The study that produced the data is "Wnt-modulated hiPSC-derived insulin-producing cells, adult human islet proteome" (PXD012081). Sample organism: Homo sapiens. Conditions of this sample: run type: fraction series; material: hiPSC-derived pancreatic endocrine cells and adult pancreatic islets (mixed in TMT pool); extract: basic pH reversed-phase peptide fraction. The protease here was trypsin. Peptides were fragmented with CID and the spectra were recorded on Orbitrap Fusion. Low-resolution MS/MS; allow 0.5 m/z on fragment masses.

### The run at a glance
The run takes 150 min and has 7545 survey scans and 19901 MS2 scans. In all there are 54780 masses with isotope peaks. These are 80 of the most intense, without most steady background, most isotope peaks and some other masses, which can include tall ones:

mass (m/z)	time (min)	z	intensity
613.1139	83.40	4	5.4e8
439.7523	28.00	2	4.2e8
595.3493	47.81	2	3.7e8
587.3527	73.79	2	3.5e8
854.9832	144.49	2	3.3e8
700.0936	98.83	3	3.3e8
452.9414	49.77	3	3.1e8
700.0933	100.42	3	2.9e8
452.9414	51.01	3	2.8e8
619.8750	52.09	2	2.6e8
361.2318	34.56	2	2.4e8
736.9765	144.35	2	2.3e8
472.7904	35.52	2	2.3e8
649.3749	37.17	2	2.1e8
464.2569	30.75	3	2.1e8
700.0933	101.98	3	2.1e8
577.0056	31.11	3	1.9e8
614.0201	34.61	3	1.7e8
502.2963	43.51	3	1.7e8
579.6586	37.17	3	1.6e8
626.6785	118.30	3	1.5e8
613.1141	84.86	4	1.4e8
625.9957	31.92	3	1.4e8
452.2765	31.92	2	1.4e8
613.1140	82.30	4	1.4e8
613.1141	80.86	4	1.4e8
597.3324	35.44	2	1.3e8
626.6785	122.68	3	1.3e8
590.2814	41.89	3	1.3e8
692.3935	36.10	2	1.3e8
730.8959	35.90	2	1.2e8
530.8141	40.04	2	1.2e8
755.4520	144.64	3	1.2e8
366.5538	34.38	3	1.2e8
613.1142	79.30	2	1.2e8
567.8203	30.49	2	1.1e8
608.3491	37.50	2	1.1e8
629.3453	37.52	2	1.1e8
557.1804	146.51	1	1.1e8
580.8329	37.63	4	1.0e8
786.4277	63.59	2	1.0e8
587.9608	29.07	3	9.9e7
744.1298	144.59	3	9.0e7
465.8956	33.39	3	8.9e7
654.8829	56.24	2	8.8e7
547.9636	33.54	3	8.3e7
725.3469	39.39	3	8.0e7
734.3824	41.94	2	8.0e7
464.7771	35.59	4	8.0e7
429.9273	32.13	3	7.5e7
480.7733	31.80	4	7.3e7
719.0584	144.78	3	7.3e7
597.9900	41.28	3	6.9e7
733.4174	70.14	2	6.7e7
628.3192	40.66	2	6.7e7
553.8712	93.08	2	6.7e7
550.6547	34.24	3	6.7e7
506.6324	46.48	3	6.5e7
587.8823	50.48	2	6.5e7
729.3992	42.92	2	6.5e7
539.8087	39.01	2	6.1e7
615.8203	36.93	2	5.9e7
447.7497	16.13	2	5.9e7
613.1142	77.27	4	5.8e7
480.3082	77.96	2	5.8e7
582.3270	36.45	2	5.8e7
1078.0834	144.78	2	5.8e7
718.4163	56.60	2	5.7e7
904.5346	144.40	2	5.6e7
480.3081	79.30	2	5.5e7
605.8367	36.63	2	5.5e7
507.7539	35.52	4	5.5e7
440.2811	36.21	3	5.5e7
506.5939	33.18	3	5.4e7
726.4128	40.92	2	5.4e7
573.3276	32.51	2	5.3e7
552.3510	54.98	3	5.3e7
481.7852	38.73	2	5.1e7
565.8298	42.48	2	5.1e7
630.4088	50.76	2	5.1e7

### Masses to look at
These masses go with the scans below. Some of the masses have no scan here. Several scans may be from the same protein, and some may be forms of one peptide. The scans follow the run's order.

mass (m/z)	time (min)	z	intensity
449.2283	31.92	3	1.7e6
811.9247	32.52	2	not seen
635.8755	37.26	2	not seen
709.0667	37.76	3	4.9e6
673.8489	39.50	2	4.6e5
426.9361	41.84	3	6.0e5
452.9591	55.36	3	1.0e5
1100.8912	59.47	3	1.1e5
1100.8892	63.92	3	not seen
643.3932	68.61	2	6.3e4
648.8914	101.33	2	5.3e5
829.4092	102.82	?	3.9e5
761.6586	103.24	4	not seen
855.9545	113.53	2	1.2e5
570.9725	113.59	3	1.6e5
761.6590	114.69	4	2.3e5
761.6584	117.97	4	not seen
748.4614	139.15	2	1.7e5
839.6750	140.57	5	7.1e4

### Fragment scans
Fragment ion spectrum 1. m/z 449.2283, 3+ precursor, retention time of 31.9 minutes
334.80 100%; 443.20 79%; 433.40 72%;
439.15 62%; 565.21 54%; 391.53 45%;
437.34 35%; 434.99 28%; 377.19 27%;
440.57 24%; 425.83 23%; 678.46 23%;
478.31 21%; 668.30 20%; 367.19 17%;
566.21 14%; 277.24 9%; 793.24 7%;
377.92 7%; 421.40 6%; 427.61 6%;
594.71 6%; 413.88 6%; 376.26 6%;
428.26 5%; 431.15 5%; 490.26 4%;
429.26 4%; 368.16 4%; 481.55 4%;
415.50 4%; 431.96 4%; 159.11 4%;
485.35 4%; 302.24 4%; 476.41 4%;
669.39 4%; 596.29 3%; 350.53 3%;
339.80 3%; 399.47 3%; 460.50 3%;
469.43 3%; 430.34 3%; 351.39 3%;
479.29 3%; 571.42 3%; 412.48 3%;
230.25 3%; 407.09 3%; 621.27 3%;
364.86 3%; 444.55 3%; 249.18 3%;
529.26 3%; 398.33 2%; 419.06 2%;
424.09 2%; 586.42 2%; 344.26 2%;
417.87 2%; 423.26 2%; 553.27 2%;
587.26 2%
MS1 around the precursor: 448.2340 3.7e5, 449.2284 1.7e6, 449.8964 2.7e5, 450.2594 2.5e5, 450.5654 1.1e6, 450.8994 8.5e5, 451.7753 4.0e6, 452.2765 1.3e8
Possible sequences:
#1 [TMT6plex]-HWDISSSER (prob. 0.99)
From: tRNA-dihydrouridine(47) synthase [NAD(P)(+)]-like (DUS3L, Q96G46)
Peaks accounted for:
- 565.21: y5
- 678.46: y6
- 793.24: y7
- 367.19: b1
- 553.27: b2
- 277.24: b2^2+
- 668.30: b3
- 334.80: b3^2+
- 391.53: b4^2+
- 434.99: b5^2+
- 425.83: b5-H2O^2+
- 478.31: y4 or b6^2+
- 443.20: precursor-H2O^3+
- 159.11: immonium W
- 368.16: b1 isotope
- 566.21: y5 isotope
- 669.39: b3 isotope

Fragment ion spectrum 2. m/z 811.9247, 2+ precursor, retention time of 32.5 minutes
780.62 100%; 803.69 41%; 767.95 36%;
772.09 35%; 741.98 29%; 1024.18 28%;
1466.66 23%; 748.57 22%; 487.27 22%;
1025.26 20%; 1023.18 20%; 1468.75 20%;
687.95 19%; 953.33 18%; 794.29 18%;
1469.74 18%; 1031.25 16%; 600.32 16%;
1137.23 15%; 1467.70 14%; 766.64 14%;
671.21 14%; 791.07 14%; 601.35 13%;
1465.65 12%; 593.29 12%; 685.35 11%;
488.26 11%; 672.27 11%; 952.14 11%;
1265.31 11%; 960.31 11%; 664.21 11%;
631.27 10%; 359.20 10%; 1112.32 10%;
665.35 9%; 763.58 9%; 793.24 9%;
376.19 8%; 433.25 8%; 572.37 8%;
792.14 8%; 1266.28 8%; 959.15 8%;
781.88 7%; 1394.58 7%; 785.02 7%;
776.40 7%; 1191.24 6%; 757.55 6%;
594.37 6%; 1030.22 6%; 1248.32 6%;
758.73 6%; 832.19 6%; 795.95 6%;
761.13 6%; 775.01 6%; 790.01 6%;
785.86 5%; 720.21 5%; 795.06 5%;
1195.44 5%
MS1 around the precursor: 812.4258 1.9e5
Possible sequences:
#1 [TMT6plex]-EQIAC[Carbamidomethyl]QAC[Carbamidomethyl]GK[TMT6plex] (prob. 0.99)
From: Zinc finger and BTB domain-containing protein 14 (ZBTB14, O43829)
Peaks accounted for:
- 376.19: y1
- 433.25: y2
- 593.29: y3
- 664.21: y4
- 952.14: y6
- 1023.18: y7
- 359.20: b1
- 487.27: b2
- 600.32: b3
- 671.21: b4
- 959.15: b6
- 1030.22: b7
- 572.37: a3
- 803.69: precursor-NH3^2+
- 594.37: y3 isotope

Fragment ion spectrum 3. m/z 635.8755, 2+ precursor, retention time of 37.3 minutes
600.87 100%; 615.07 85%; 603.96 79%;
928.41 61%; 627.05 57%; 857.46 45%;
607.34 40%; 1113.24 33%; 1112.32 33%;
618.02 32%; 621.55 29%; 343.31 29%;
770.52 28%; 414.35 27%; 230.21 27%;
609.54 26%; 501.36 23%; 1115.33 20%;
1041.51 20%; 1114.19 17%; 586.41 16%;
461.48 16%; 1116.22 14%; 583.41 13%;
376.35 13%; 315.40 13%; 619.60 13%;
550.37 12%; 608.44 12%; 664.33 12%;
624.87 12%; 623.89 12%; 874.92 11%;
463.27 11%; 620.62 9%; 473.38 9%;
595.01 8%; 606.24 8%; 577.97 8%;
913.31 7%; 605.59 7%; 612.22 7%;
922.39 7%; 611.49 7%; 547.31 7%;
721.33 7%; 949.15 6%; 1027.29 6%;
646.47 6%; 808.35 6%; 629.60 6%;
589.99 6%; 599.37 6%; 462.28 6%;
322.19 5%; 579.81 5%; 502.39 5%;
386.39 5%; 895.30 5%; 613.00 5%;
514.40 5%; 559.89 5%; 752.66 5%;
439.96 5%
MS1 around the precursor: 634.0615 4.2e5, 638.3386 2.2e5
Possible sequences:
#1 [TMT6plex]-LASYGSSK[TMT6plex] (prob. 0.99)
From: 17-beta-hydroxysteroid dehydrogenase type 2 (HSD17B2, P37059)
Peaks accounted for:
- 376.35: y1
- 463.27: y2
- 550.37: y3
- 607.34: y4
- 770.52: y5
- 857.46: y6
- 928.41: y7
- 343.31: b1
- 414.35: b2
- 501.36: b3
- 664.33: b4
- 721.33: b5
- 808.35: b6
- 646.47: b4-H2O
- 315.40: a1
- 386.39: a2
- 473.38: a3
- 627.05: precursor-H2O^2+
- 502.39: b3 isotope
- 608.44: y4 isotope

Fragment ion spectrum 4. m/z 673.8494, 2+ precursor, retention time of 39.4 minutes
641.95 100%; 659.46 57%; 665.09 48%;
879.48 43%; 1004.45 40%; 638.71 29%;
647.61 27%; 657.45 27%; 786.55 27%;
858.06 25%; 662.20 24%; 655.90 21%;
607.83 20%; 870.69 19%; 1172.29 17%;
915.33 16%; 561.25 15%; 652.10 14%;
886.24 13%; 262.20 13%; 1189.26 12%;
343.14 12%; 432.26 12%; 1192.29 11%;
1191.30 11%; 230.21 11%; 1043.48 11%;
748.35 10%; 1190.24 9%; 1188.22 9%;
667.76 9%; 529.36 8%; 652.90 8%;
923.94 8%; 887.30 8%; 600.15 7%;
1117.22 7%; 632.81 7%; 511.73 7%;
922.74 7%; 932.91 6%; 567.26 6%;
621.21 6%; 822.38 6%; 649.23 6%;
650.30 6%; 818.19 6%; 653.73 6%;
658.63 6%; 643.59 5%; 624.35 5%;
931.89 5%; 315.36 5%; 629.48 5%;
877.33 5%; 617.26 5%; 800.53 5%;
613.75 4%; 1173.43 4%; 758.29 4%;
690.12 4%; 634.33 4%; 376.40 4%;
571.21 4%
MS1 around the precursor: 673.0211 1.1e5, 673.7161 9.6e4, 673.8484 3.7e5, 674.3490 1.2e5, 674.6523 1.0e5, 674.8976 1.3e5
Possible sequences:
#1 [TMT6plex]-LWQEEQER (prob. 0.99)
From: mRNA export factor GLE1 (GLE1, Q53GS7)
Peaks accounted for:
- 432.26: y3
- 561.25: y4
- 1004.45: y7
- 343.14: b1
- 529.36: b2
- 657.45: b3
- 786.55: b4
- 915.33: b5
- 1043.48: b6
- 315.36: a1
- 629.48: a3
- 665.09: precursor-H2O^2+
- 658.63: b3 isotope

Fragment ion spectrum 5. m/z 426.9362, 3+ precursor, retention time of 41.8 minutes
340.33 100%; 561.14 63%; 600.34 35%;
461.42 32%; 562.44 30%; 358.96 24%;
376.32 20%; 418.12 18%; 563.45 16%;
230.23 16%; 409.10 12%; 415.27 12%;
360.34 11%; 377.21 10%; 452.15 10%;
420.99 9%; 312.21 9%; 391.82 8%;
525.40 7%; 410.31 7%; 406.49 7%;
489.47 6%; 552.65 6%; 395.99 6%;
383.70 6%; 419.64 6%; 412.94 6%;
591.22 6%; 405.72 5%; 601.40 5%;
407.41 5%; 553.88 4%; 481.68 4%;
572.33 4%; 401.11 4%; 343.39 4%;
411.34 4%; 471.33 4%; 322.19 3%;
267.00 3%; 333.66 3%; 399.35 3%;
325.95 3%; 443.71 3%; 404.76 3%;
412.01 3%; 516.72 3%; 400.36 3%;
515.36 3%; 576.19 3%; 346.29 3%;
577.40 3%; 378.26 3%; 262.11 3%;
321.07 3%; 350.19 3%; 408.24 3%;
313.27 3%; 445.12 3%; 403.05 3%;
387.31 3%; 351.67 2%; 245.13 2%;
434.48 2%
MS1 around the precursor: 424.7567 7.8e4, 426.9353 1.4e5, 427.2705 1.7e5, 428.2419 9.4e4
Possible sequences:
#1 [TMT6plex]-FGERALK[TMT6plex] (prob. 0.95)
From: Albumin (ALB, P02769, Bos taurus), a common contaminant
Peaks accounted for:
- 376.32: y1
- 489.47: y2
- 358.96: y4^2+
- 360.34: b4^2+
- 452.15: y6^2+ or b6^2+
- 420.99: precursor-H2O^3+

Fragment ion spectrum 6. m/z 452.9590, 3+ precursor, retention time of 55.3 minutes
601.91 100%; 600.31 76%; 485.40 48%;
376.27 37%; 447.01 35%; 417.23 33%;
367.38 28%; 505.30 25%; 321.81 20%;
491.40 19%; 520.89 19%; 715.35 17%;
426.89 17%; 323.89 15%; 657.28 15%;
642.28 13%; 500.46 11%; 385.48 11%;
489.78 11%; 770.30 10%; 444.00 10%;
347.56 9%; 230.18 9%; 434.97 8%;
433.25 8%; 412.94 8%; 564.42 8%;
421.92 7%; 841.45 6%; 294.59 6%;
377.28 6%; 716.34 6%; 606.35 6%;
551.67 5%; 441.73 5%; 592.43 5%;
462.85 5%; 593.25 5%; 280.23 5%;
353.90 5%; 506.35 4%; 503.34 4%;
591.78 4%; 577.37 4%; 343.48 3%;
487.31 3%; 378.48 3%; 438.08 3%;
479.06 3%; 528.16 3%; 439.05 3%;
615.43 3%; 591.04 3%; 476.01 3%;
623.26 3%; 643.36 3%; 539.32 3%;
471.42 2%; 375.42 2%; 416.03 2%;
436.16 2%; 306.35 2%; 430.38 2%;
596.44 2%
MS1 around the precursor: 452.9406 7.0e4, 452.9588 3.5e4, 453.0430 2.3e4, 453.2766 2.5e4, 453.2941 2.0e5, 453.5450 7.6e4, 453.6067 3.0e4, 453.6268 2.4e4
Possible sequences:
#1 [TMT6plex]-LLWLPEK[TMT6plex] (prob. 0.85)
#2 [TMT6plex]-LIEGLPEK[TMT6plex] (prob. 0.05)
More than one sequence is compatible with the scan.
From: Cilia- and flagella-associated protein 107 (CFAP107, Q8N1D5)
Peaks accounted for, taking the likeliest candidate:
- 376.27: y1
- 505.30: y2
- 715.35: y4
- 642.28: b3
- 321.81: b3^2+
- 426.89: b5^2+
- 491.40: b6^2+
- 447.01: precursor-H2O^3+
- 377.28: y1 isotope
- 506.35: y2 isotope
- 643.36: b3 isotope
- 716.34: y4 isotope

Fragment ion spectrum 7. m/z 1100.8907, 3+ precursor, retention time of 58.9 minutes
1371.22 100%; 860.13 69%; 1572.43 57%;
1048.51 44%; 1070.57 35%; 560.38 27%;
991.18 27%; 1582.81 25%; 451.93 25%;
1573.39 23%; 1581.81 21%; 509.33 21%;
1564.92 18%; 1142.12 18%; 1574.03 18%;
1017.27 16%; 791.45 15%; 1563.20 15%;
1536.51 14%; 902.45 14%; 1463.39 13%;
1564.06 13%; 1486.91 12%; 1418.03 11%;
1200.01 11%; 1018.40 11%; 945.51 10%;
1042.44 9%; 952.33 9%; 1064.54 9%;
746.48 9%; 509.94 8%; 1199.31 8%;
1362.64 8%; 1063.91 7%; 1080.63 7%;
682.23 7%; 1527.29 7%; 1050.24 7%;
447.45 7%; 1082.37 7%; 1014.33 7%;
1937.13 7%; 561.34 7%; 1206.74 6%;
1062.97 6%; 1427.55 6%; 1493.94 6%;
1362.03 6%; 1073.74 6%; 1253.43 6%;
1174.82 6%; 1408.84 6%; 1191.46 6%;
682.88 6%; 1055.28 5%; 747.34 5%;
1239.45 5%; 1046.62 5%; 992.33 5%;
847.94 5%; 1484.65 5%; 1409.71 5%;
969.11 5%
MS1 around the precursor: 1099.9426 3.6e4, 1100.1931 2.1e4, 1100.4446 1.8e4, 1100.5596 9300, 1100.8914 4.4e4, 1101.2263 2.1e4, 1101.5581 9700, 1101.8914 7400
Possible sequences:
#1 [TMT6plex]-VHK[TMT6plex]EC[Carbamidomethyl]C[Carbamidomethyl]HGDLLEC[Carbamidomethyl]ADDRADLAK[TMT6plex] isolated at M+1 (prob. 0.65)
From: Albumin (ALB, P02769, Bos taurus), a common contaminant, if the peptide is right
Peaks accounted for:
- 447.45: y2
- 560.38: y3
- 746.48: y5
- 902.45: y6
- 451.93: y6^2+
- 1017.27: y7
- 509.33: y7^2+
- 682.23: y10^2+
- 860.13: y13^2+
- 1014.33: y16^2+
- 1174.82: y18^2+
- 1239.45: y19^2+
- 945.51: y20^3+
- 991.18: y21^3+
- 1581.81: b9
- 791.45: b9^2+
- 847.94: b10^2+
- 1937.13: b12
- 969.11: b12^2+
- 1142.12: b15^2+
- 1200.01: b16^2+
- 1408.84: y20-H2O^2+
- 1418.03: y20^2+ or b20-H2O^2+
- 561.34: y3 isotope
- 747.34: y5 isotope
- 1018.40: y7 isotope
- 1582.81: b9 isotope

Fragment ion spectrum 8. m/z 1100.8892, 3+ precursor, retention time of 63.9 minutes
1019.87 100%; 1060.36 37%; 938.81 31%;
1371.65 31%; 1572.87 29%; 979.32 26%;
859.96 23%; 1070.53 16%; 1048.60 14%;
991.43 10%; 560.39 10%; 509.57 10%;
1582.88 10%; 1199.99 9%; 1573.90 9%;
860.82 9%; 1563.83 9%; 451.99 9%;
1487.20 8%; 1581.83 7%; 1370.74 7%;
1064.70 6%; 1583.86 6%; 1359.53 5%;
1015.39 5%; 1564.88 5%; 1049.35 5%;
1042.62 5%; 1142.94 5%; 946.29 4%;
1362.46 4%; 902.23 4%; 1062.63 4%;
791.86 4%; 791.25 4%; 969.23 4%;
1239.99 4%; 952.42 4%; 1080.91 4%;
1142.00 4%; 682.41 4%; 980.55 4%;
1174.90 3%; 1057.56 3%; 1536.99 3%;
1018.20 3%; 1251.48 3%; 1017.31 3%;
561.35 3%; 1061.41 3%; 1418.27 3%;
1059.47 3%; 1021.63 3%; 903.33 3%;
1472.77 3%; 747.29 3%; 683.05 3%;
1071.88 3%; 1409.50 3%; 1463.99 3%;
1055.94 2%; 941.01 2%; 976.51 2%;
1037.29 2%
Possible sequences:
#1 [TMT6plex]-VHK[TMT6plex]EC[Carbamidomethyl]C[Carbamidomethyl]HGDLLEC[Carbamidomethyl]ADDRADLAK[TMT6plex] isolated at M+1 (prob. 0.85)
From: Albumin (ALB, P02769, Bos taurus), a common contaminant
Peaks accounted for:
- 560.39: y3
- 451.99: y6^2+
- 509.57: y7^2+
- 682.41: y10^2+
- 859.96: y13^2+
- 991.43: y21^3+
- 1581.83: b9
- 969.23: b12^2+
- 1142.00: b15^2+
- 1199.99: b16^2+
- 1370.74: b19^2+
- 1563.83: b9-H2O
- 561.35: y3 isotope
- 1564.88: b9-H2O isotope

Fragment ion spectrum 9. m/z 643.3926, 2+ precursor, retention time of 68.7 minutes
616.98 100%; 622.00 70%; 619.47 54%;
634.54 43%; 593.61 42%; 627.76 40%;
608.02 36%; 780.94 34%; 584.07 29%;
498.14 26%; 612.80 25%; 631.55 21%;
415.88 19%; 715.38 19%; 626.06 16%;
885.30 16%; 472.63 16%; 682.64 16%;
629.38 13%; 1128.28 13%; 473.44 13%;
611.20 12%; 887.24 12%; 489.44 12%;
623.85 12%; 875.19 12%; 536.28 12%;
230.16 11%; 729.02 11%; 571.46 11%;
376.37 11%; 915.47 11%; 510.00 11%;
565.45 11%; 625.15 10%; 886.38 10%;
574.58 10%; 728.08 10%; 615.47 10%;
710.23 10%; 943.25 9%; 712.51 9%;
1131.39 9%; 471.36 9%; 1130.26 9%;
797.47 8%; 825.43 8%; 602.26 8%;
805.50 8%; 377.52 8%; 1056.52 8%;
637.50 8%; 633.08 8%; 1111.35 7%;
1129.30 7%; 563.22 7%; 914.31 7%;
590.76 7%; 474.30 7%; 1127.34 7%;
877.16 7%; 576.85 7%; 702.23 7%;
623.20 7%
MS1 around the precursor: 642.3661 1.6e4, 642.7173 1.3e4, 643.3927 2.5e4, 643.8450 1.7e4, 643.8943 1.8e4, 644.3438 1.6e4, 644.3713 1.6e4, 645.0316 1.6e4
Possible sequences:
#1 [TMT6plex]-LQIQLSAQR (prob. 0.90)
From: Protein LRATD2 (LRATD2, Q96KN1)
Peaks accounted for:
- 702.23: y6
- 471.36: b2
- 712.51: b4
- 825.43: b5
- 797.47: y7-H2O or a5
- 634.54: precursor-H2O^2+

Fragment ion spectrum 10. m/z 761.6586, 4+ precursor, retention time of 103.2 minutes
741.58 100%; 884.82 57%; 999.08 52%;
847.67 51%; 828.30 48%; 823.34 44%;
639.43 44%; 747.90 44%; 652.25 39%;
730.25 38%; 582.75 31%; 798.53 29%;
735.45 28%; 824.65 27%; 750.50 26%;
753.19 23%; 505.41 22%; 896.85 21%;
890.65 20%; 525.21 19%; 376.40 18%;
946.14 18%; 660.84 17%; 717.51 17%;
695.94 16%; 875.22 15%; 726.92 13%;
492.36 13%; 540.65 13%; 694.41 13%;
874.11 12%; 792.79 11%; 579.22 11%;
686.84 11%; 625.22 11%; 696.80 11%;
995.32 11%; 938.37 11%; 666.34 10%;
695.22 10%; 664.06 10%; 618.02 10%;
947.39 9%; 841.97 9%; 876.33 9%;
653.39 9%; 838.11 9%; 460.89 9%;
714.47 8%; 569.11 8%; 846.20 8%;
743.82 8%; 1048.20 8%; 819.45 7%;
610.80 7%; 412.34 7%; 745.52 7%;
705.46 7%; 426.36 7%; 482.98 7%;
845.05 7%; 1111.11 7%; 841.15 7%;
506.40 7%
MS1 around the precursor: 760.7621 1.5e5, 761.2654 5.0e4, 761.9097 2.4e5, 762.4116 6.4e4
Possible sequences:
#1 [TMT6plex]-HLVDEPQN[Deamidated]LIK[TMT6plex]QNC[Carbamidomethyl]DQFEK[TMT6plex] (prob. 0.40)
#2 [TMT6plex]-HLVDEPQ[Deamidated]NLIK[TMT6plex]QNC[Carbamidomethyl]DQFEK[TMT6plex] (prob. 0.40)
#3 [TMT6plex]-HLVDEPQNLIK[TMT6plex]QN[Deamidated]C[Carbamidomethyl]DQFEK[TMT6plex] (prob. 0.05)
The site of the modification is ambiguous.
From: Albumin (ALB, P02769, Bos taurus), a common contaminant
Peaks accounted for, taking the likeliest candidate:
- 376.40: y1
- 505.41: y2
- 652.25: y3
- 828.30: y9^2+
- 884.82: y10^2+
- 1111.11: y14^2+
- 579.22: b3
- 694.41: b4
- 823.34: b5
- 412.34: b5^2+
- 460.89: b6^2+
- 582.75: b8^2+
- 874.11: b11^2+
- 938.37: b12^2+
- 995.32: b13^2+
- 666.34: y12^3+ or a4
- 506.40: y2 isotope
- 653.39: y3 isotope

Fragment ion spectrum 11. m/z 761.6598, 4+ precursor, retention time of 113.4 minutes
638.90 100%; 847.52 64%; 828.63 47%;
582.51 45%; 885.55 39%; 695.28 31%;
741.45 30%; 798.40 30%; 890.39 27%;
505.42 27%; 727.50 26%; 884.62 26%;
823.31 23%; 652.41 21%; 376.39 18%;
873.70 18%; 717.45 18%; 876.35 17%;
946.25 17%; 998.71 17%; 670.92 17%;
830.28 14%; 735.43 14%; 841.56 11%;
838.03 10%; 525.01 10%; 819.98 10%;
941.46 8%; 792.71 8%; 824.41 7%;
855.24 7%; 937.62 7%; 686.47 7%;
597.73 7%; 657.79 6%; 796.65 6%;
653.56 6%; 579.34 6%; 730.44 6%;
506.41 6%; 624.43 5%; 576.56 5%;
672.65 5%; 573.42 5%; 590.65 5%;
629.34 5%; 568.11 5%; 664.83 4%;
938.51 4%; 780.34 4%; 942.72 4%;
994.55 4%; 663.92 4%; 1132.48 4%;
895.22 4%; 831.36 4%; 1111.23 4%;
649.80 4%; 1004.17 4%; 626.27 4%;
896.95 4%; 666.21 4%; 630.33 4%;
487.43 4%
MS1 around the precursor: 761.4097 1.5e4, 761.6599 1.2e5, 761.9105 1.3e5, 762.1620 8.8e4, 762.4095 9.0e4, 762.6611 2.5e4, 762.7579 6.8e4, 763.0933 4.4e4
Possible sequences:
#1 [TMT6plex]-HLVDEPQN[Deamidated]LIK[TMT6plex]QNC[Carbamidomethyl]DQFEK[TMT6plex] (prob. 0.75)
#2 [TMT6plex]-HLVDEPQ[Deamidated]NLIK[TMT6plex]QNC[Carbamidomethyl]DQFEK[TMT6plex] (prob. 0.10)
#3 [TMT6plex]-HLVDEPQNLIK[TMT6plex]QN[Deamidated]C[Carbamidomethyl]DQFEK[TMT6plex] (prob. 0.05)
The site of the modification is ambiguous.
From: Albumin (ALB, P02769, Bos taurus), a common contaminant
Peaks accounted for, taking the likeliest candidate:
- 376.39: y1
- 505.42: y2
- 652.41: y3
- 780.34: y4
- 884.62: y10^2+
- 941.46: y11^2+
- 998.71: y12^2+
- 1111.23: y14^2+
- 741.45: y14^3+
- 579.34: b3
- 823.31: b5
- 525.01: b7^2+
- 582.51: b8^2+
- 638.90: b9^2+
- 695.28: b10^2+
- 717.45: b14^3+
- 798.40: b16^3+
- 847.52: b17^3+
- 890.39: b18^3+
- 487.43: y2-H2O
- 506.41: y2 isotope
- 653.56: y3 isotope
- 824.41: b5 isotope

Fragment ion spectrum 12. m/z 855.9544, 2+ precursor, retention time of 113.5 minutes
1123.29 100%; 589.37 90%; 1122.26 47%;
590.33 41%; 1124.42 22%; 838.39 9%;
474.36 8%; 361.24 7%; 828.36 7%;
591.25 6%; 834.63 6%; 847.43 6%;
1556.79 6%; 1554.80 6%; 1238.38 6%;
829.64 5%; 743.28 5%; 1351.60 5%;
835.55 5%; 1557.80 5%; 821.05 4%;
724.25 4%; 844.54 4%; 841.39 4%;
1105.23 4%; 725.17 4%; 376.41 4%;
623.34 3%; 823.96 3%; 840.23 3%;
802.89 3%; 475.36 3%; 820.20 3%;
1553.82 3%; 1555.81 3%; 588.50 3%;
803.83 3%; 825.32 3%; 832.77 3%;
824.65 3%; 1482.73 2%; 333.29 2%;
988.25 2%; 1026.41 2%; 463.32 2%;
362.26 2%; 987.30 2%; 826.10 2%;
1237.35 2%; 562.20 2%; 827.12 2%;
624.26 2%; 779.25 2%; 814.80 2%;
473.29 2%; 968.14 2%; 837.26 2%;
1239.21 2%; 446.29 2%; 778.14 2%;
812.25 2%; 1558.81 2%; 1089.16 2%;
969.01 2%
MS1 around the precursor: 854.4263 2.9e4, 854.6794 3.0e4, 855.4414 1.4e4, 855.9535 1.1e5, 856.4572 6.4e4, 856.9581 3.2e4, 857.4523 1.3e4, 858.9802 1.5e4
Possible sequences:
#1 [TMT6plex]-MLDPGLMTC[Carbamidomethyl]SK[TMT6plex] (prob. 0.99)
From: CCAAT/enhancer-binding protein zeta (CEBPZ, Q03701)
Peaks accounted for:
- 376.41: y1
- 463.32: y2
- 623.34: y3
- 724.25: y4
- 1122.26: y8
- 361.24: b1
- 474.36: b2
- 589.37: b3
- 743.28: b5
- 987.30: b7
- 333.29: a1
- 828.36: a6
- 838.39: b6-H2O or y5-NH3
- 362.26: b1 isotope
- 475.36: b2 isotope
- 590.33: b3 isotope

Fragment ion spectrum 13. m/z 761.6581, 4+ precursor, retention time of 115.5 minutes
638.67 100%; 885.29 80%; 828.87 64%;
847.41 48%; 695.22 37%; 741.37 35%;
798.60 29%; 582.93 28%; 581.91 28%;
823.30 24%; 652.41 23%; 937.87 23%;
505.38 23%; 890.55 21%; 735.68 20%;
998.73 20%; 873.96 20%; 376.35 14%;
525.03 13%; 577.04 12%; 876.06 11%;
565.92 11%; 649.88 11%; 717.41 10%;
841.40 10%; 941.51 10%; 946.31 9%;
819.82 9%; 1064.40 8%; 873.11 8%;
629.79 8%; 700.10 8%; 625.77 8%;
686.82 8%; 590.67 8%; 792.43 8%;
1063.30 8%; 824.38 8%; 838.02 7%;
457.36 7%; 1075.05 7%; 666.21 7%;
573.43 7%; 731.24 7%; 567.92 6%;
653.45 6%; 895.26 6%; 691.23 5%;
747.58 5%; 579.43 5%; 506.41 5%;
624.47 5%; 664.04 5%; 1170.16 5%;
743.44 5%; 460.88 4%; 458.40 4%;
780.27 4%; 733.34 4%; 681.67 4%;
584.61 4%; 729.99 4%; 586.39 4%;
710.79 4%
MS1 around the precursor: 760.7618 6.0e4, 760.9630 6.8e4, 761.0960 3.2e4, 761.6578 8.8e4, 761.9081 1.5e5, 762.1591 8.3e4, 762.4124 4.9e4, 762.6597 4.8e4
Possible sequences:
#1 [TMT6plex]-HLVDEPQNLIK[TMT6plex]QN[Deamidated]C[Carbamidomethyl]DQFEK[TMT6plex] (prob. 0.55)
#2 [TMT6plex]-HLVDEPQNLIK[TMT6plex]Q[Deamidated]NC[Carbamidomethyl]DQFEK[TMT6plex] (prob. 0.15)
#3 [TMT6plex]-HLVDEPQN[Deamidated]LIK[TMT6plex]QNC[Carbamidomethyl]DQFEK[TMT6plex] (prob. 0.15)
The site of the modification is ambiguous.
From: Albumin (ALB, P02769, Bos taurus), a common contaminant
Peaks accounted for, taking the likeliest candidate:
- 376.35: y1
- 505.38: y2
- 652.41: y3
- 649.88: y8^2+
- 828.87: y9^2+
- 885.29: y10^2+
- 941.51: y11^2+
- 998.73: y12^2+
- 741.37: y14^3+
- 579.43: b3
- 823.30: b5
- 460.88: b6^2+
- 525.03: b7^2+
- 581.91: b8^2+
- 638.67: b9^2+
- 695.22: b10^2+
- 873.96: b11^2+
- 582.93: b11^3+
- 937.87: b12^2+
- 1075.05: b14^2+
- 717.41: b14^3+
- 847.41: b17^3+
- 890.55: b18^3+
- 876.06: y10-H2O^2+
- 506.41: y2 isotope
- 653.45: y3 isotope
- 824.38: b5 isotope

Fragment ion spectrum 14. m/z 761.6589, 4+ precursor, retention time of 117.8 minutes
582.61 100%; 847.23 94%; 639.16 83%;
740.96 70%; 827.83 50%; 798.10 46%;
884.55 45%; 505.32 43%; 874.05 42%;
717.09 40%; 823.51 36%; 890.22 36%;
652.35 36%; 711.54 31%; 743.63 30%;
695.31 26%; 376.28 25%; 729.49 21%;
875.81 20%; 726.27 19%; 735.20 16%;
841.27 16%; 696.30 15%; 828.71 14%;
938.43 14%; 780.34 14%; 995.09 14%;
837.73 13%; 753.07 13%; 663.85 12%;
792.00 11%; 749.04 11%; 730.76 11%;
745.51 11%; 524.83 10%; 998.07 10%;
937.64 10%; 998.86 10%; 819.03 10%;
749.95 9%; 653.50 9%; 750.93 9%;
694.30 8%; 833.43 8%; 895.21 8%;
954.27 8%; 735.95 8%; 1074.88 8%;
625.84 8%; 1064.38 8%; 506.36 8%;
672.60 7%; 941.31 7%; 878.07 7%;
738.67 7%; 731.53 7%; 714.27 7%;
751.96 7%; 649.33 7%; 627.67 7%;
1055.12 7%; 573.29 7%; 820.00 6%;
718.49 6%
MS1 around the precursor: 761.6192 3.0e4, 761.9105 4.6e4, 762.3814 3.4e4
Possible sequences:
#1 [TMT6plex]-HLVDEPQN[Deamidated]LIK[TMT6plex]QNC[Carbamidomethyl]DQFEK[TMT6plex] (prob. 0.80)
#2 [TMT6plex]-HLVDEPQ[Deamidated]NLIK[TMT6plex]QNC[Carbamidomethyl]DQFEK[TMT6plex] (prob. 0.15)
The site of the modification is ambiguous.
From: Albumin (ALB, P02769, Bos taurus), a common contaminant
Peaks accounted for, taking the likeliest candidate:
- 376.28: y1
- 505.32: y2
- 652.35: y3
- 780.34: y4
- 649.33: y8^2+
- 827.83: y9^2+
- 884.55: y10^2+
- 941.31: y11^2+
- 694.30: b4
- 823.51: b5
- 524.83: b7^2+
- 582.61: b8^2+
- 639.16: b9^2+
- 695.31: b10^2+
- 874.05: b11^2+
- 938.43: b12^2+
- 995.09: b13^2+
- 663.85: b13^3+
- 717.09: b14^3+
- 798.10: b16^3+
- 847.23: b17^3+
- 890.22: b18^3+
- 506.36: y2 isotope
- 653.50: y3 isotope

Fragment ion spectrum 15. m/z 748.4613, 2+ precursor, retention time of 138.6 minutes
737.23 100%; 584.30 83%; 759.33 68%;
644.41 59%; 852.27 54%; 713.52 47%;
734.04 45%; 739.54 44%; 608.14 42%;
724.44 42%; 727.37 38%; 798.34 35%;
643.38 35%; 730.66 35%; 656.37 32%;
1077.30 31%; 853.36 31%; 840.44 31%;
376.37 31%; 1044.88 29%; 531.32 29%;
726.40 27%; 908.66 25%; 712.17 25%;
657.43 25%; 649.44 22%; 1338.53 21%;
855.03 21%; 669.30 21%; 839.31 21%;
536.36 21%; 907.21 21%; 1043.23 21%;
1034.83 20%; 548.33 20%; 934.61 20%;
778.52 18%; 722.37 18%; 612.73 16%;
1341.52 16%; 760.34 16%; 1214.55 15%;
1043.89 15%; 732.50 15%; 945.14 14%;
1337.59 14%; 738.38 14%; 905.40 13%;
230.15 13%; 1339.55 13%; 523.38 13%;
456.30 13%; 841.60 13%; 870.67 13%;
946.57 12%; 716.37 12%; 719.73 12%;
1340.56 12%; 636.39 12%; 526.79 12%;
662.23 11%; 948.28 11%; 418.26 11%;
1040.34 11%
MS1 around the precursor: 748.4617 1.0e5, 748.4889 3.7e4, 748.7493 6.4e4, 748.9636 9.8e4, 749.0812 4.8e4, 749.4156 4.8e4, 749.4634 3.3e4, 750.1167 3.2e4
Possible sequences:
#1 [TMT6plex]-STLIN[Deamidated]TLFK[TMT6plex] (prob. 0.99)
From: Septin-9 (SEPTIN9, Q9UHD8)
Peaks accounted for:
- 376.37: y1
- 523.38: y2
- 636.39: y3
- 737.23: y4
- 852.27: y5
- 418.26: b2
- 531.32: b3
- 644.41: b4
- 759.33: b5
- 739.54: precursor-H2O^2+
- 738.38: y4 isotope
- 760.34: b5 isotope
- 853.36: y5 isotope

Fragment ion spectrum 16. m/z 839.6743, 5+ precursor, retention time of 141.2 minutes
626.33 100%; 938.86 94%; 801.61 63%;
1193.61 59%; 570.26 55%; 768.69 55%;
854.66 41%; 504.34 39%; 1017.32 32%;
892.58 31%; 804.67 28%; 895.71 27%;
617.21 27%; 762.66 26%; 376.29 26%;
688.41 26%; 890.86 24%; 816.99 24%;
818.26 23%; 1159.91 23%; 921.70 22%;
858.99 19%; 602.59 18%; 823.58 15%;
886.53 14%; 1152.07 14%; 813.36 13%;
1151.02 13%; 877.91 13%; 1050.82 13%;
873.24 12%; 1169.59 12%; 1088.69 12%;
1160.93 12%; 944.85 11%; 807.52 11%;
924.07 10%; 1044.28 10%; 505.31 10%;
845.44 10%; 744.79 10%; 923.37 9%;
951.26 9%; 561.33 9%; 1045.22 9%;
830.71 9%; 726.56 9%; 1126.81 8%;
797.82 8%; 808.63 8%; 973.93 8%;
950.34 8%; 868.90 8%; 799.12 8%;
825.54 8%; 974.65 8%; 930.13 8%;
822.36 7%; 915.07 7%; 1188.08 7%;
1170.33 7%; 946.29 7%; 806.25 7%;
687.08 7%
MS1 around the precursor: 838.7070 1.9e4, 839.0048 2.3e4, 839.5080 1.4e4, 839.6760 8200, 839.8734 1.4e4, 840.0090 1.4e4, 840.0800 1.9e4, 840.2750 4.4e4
Possible sequences:
#1 [TMT6plex]-K[TMT6plex]K[TMT6plex]PTPIQLNPAPDGSAVN[Deamidated]GTSSAETNLEALQK[TMT6plex] (prob. 0.55)
#2 [TMT6plex]-K[TMT6plex]K[TMT6plex]PTPIQLNPAPDGSAVNGTSSAETN[Deamidated]LEALQK[TMT6plex] (prob. 0.15)
The site of the modification is ambiguous.
From: Dual specificity mitogen-activated protein kinase kinase 1 (MAP2K1, Q02750), if the peptide is right
Peaks accounted for, taking the likeliest candidate:
- 376.29: y1
- 504.34: y2
- 617.21: y3
- 688.41: y4
- 946.29: y16^2+
- 797.82: b8^2+
- 854.66: b9^2+
- 938.86: b11^2+
- 768.69: b16^3+
- 801.61: b17^3+
- 892.58: b20^3+
- 1017.32: b24^3+
- 1126.81: b27^3+
- 1193.61: b29^3+
- 505.31: y2 isotope

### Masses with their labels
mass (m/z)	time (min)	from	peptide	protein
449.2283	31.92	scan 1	[TMT6plex]-HWDISSSER	DUS3L
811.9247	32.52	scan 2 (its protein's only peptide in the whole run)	[TMT6plex]-EQIAC[Carbamidomethyl]QAC[Carbamidomethyl]GK[TMT6plex]	ZBTB14 (rests on one peptide)
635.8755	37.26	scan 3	[TMT6plex]-LASYGSSK[TMT6plex]	HSD17B2
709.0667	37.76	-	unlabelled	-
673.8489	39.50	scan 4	[TMT6plex]-LWQEEQER	GLE1
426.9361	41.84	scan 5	[TMT6plex]-FGERALK[TMT6plex]	ALB of Bos taurus, a contaminant
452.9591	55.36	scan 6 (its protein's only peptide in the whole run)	[TMT6plex]-LLWLPEK[TMT6plex]	CFAP107 (rests on one peptide)
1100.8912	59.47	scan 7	[TMT6plex]-VHK[TMT6plex]EC[Carbamidomethyl]C[Carbamidomethyl]HGDLLEC[Carbamidomethyl]ADDRADLAK[TMT6plex] isolated at M+1 (uncertain)	ALB of Bos taurus, a contaminant, if the peptide is right
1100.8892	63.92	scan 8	[TMT6plex]-VHK[TMT6plex]EC[Carbamidomethyl]C[Carbamidomethyl]HGDLLEC[Carbamidomethyl]ADDRADLAK[TMT6plex] isolated at M+1	ALB of Bos taurus, a contaminant
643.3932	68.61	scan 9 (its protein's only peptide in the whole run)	[TMT6plex]-LQIQLSAQR	LRATD2 (rests on one peptide)
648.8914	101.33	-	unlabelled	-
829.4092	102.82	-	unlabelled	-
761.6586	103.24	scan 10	[TMT6plex]-HLVDEPQN[Deamidated]LIK[TMT6plex]QNC[Carbamidomethyl]DQFEK[TMT6plex] (site uncertain)	ALB of Bos taurus, a contaminant
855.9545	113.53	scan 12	[TMT6plex]-MLDPGLMTC[Carbamidomethyl]SK[TMT6plex]	CEBPZ
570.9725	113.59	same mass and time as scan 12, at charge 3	[TMT6plex]-MLDPGLMTC[Carbamidomethyl]SK[TMT6plex]	CEBPZ
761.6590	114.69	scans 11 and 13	[TMT6plex]-HLVDEPQN[Deamidated]LIK[TMT6plex]QNC[Carbamidomethyl]DQFEK[TMT6plex] (site uncertain)	ALB of Bos taurus, a contaminant
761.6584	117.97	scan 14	[TMT6plex]-HLVDEPQN[Deamidated]LIK[TMT6plex]QNC[Carbamidomethyl]DQFEK[TMT6plex] (site uncertain)	ALB of Bos taurus, a contaminant
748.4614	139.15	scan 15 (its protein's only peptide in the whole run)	[TMT6plex]-STLIN[Deamidated]TLFK[TMT6plex]	SEPTIN9 (rests on one peptide)
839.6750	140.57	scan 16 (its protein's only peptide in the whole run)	[TMT6plex]-K[TMT6plex]K[TMT6plex]PTPIQLNPAPDGSAVN[Deamidated]GTSSAETNLEALQK[TMT6plex] (uncertain)	MAP2K1, if the peptide is right (rests on one peptide)

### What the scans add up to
- Scans 5, 8, 10, 11, 13 and 14: 3 peptides of Albumin (ALB, P02769, Bos taurus), a common contaminant. These scans cover residues 229-235, 264-285 and 402-420 of its 607 residues. Scan 7 may belong here too.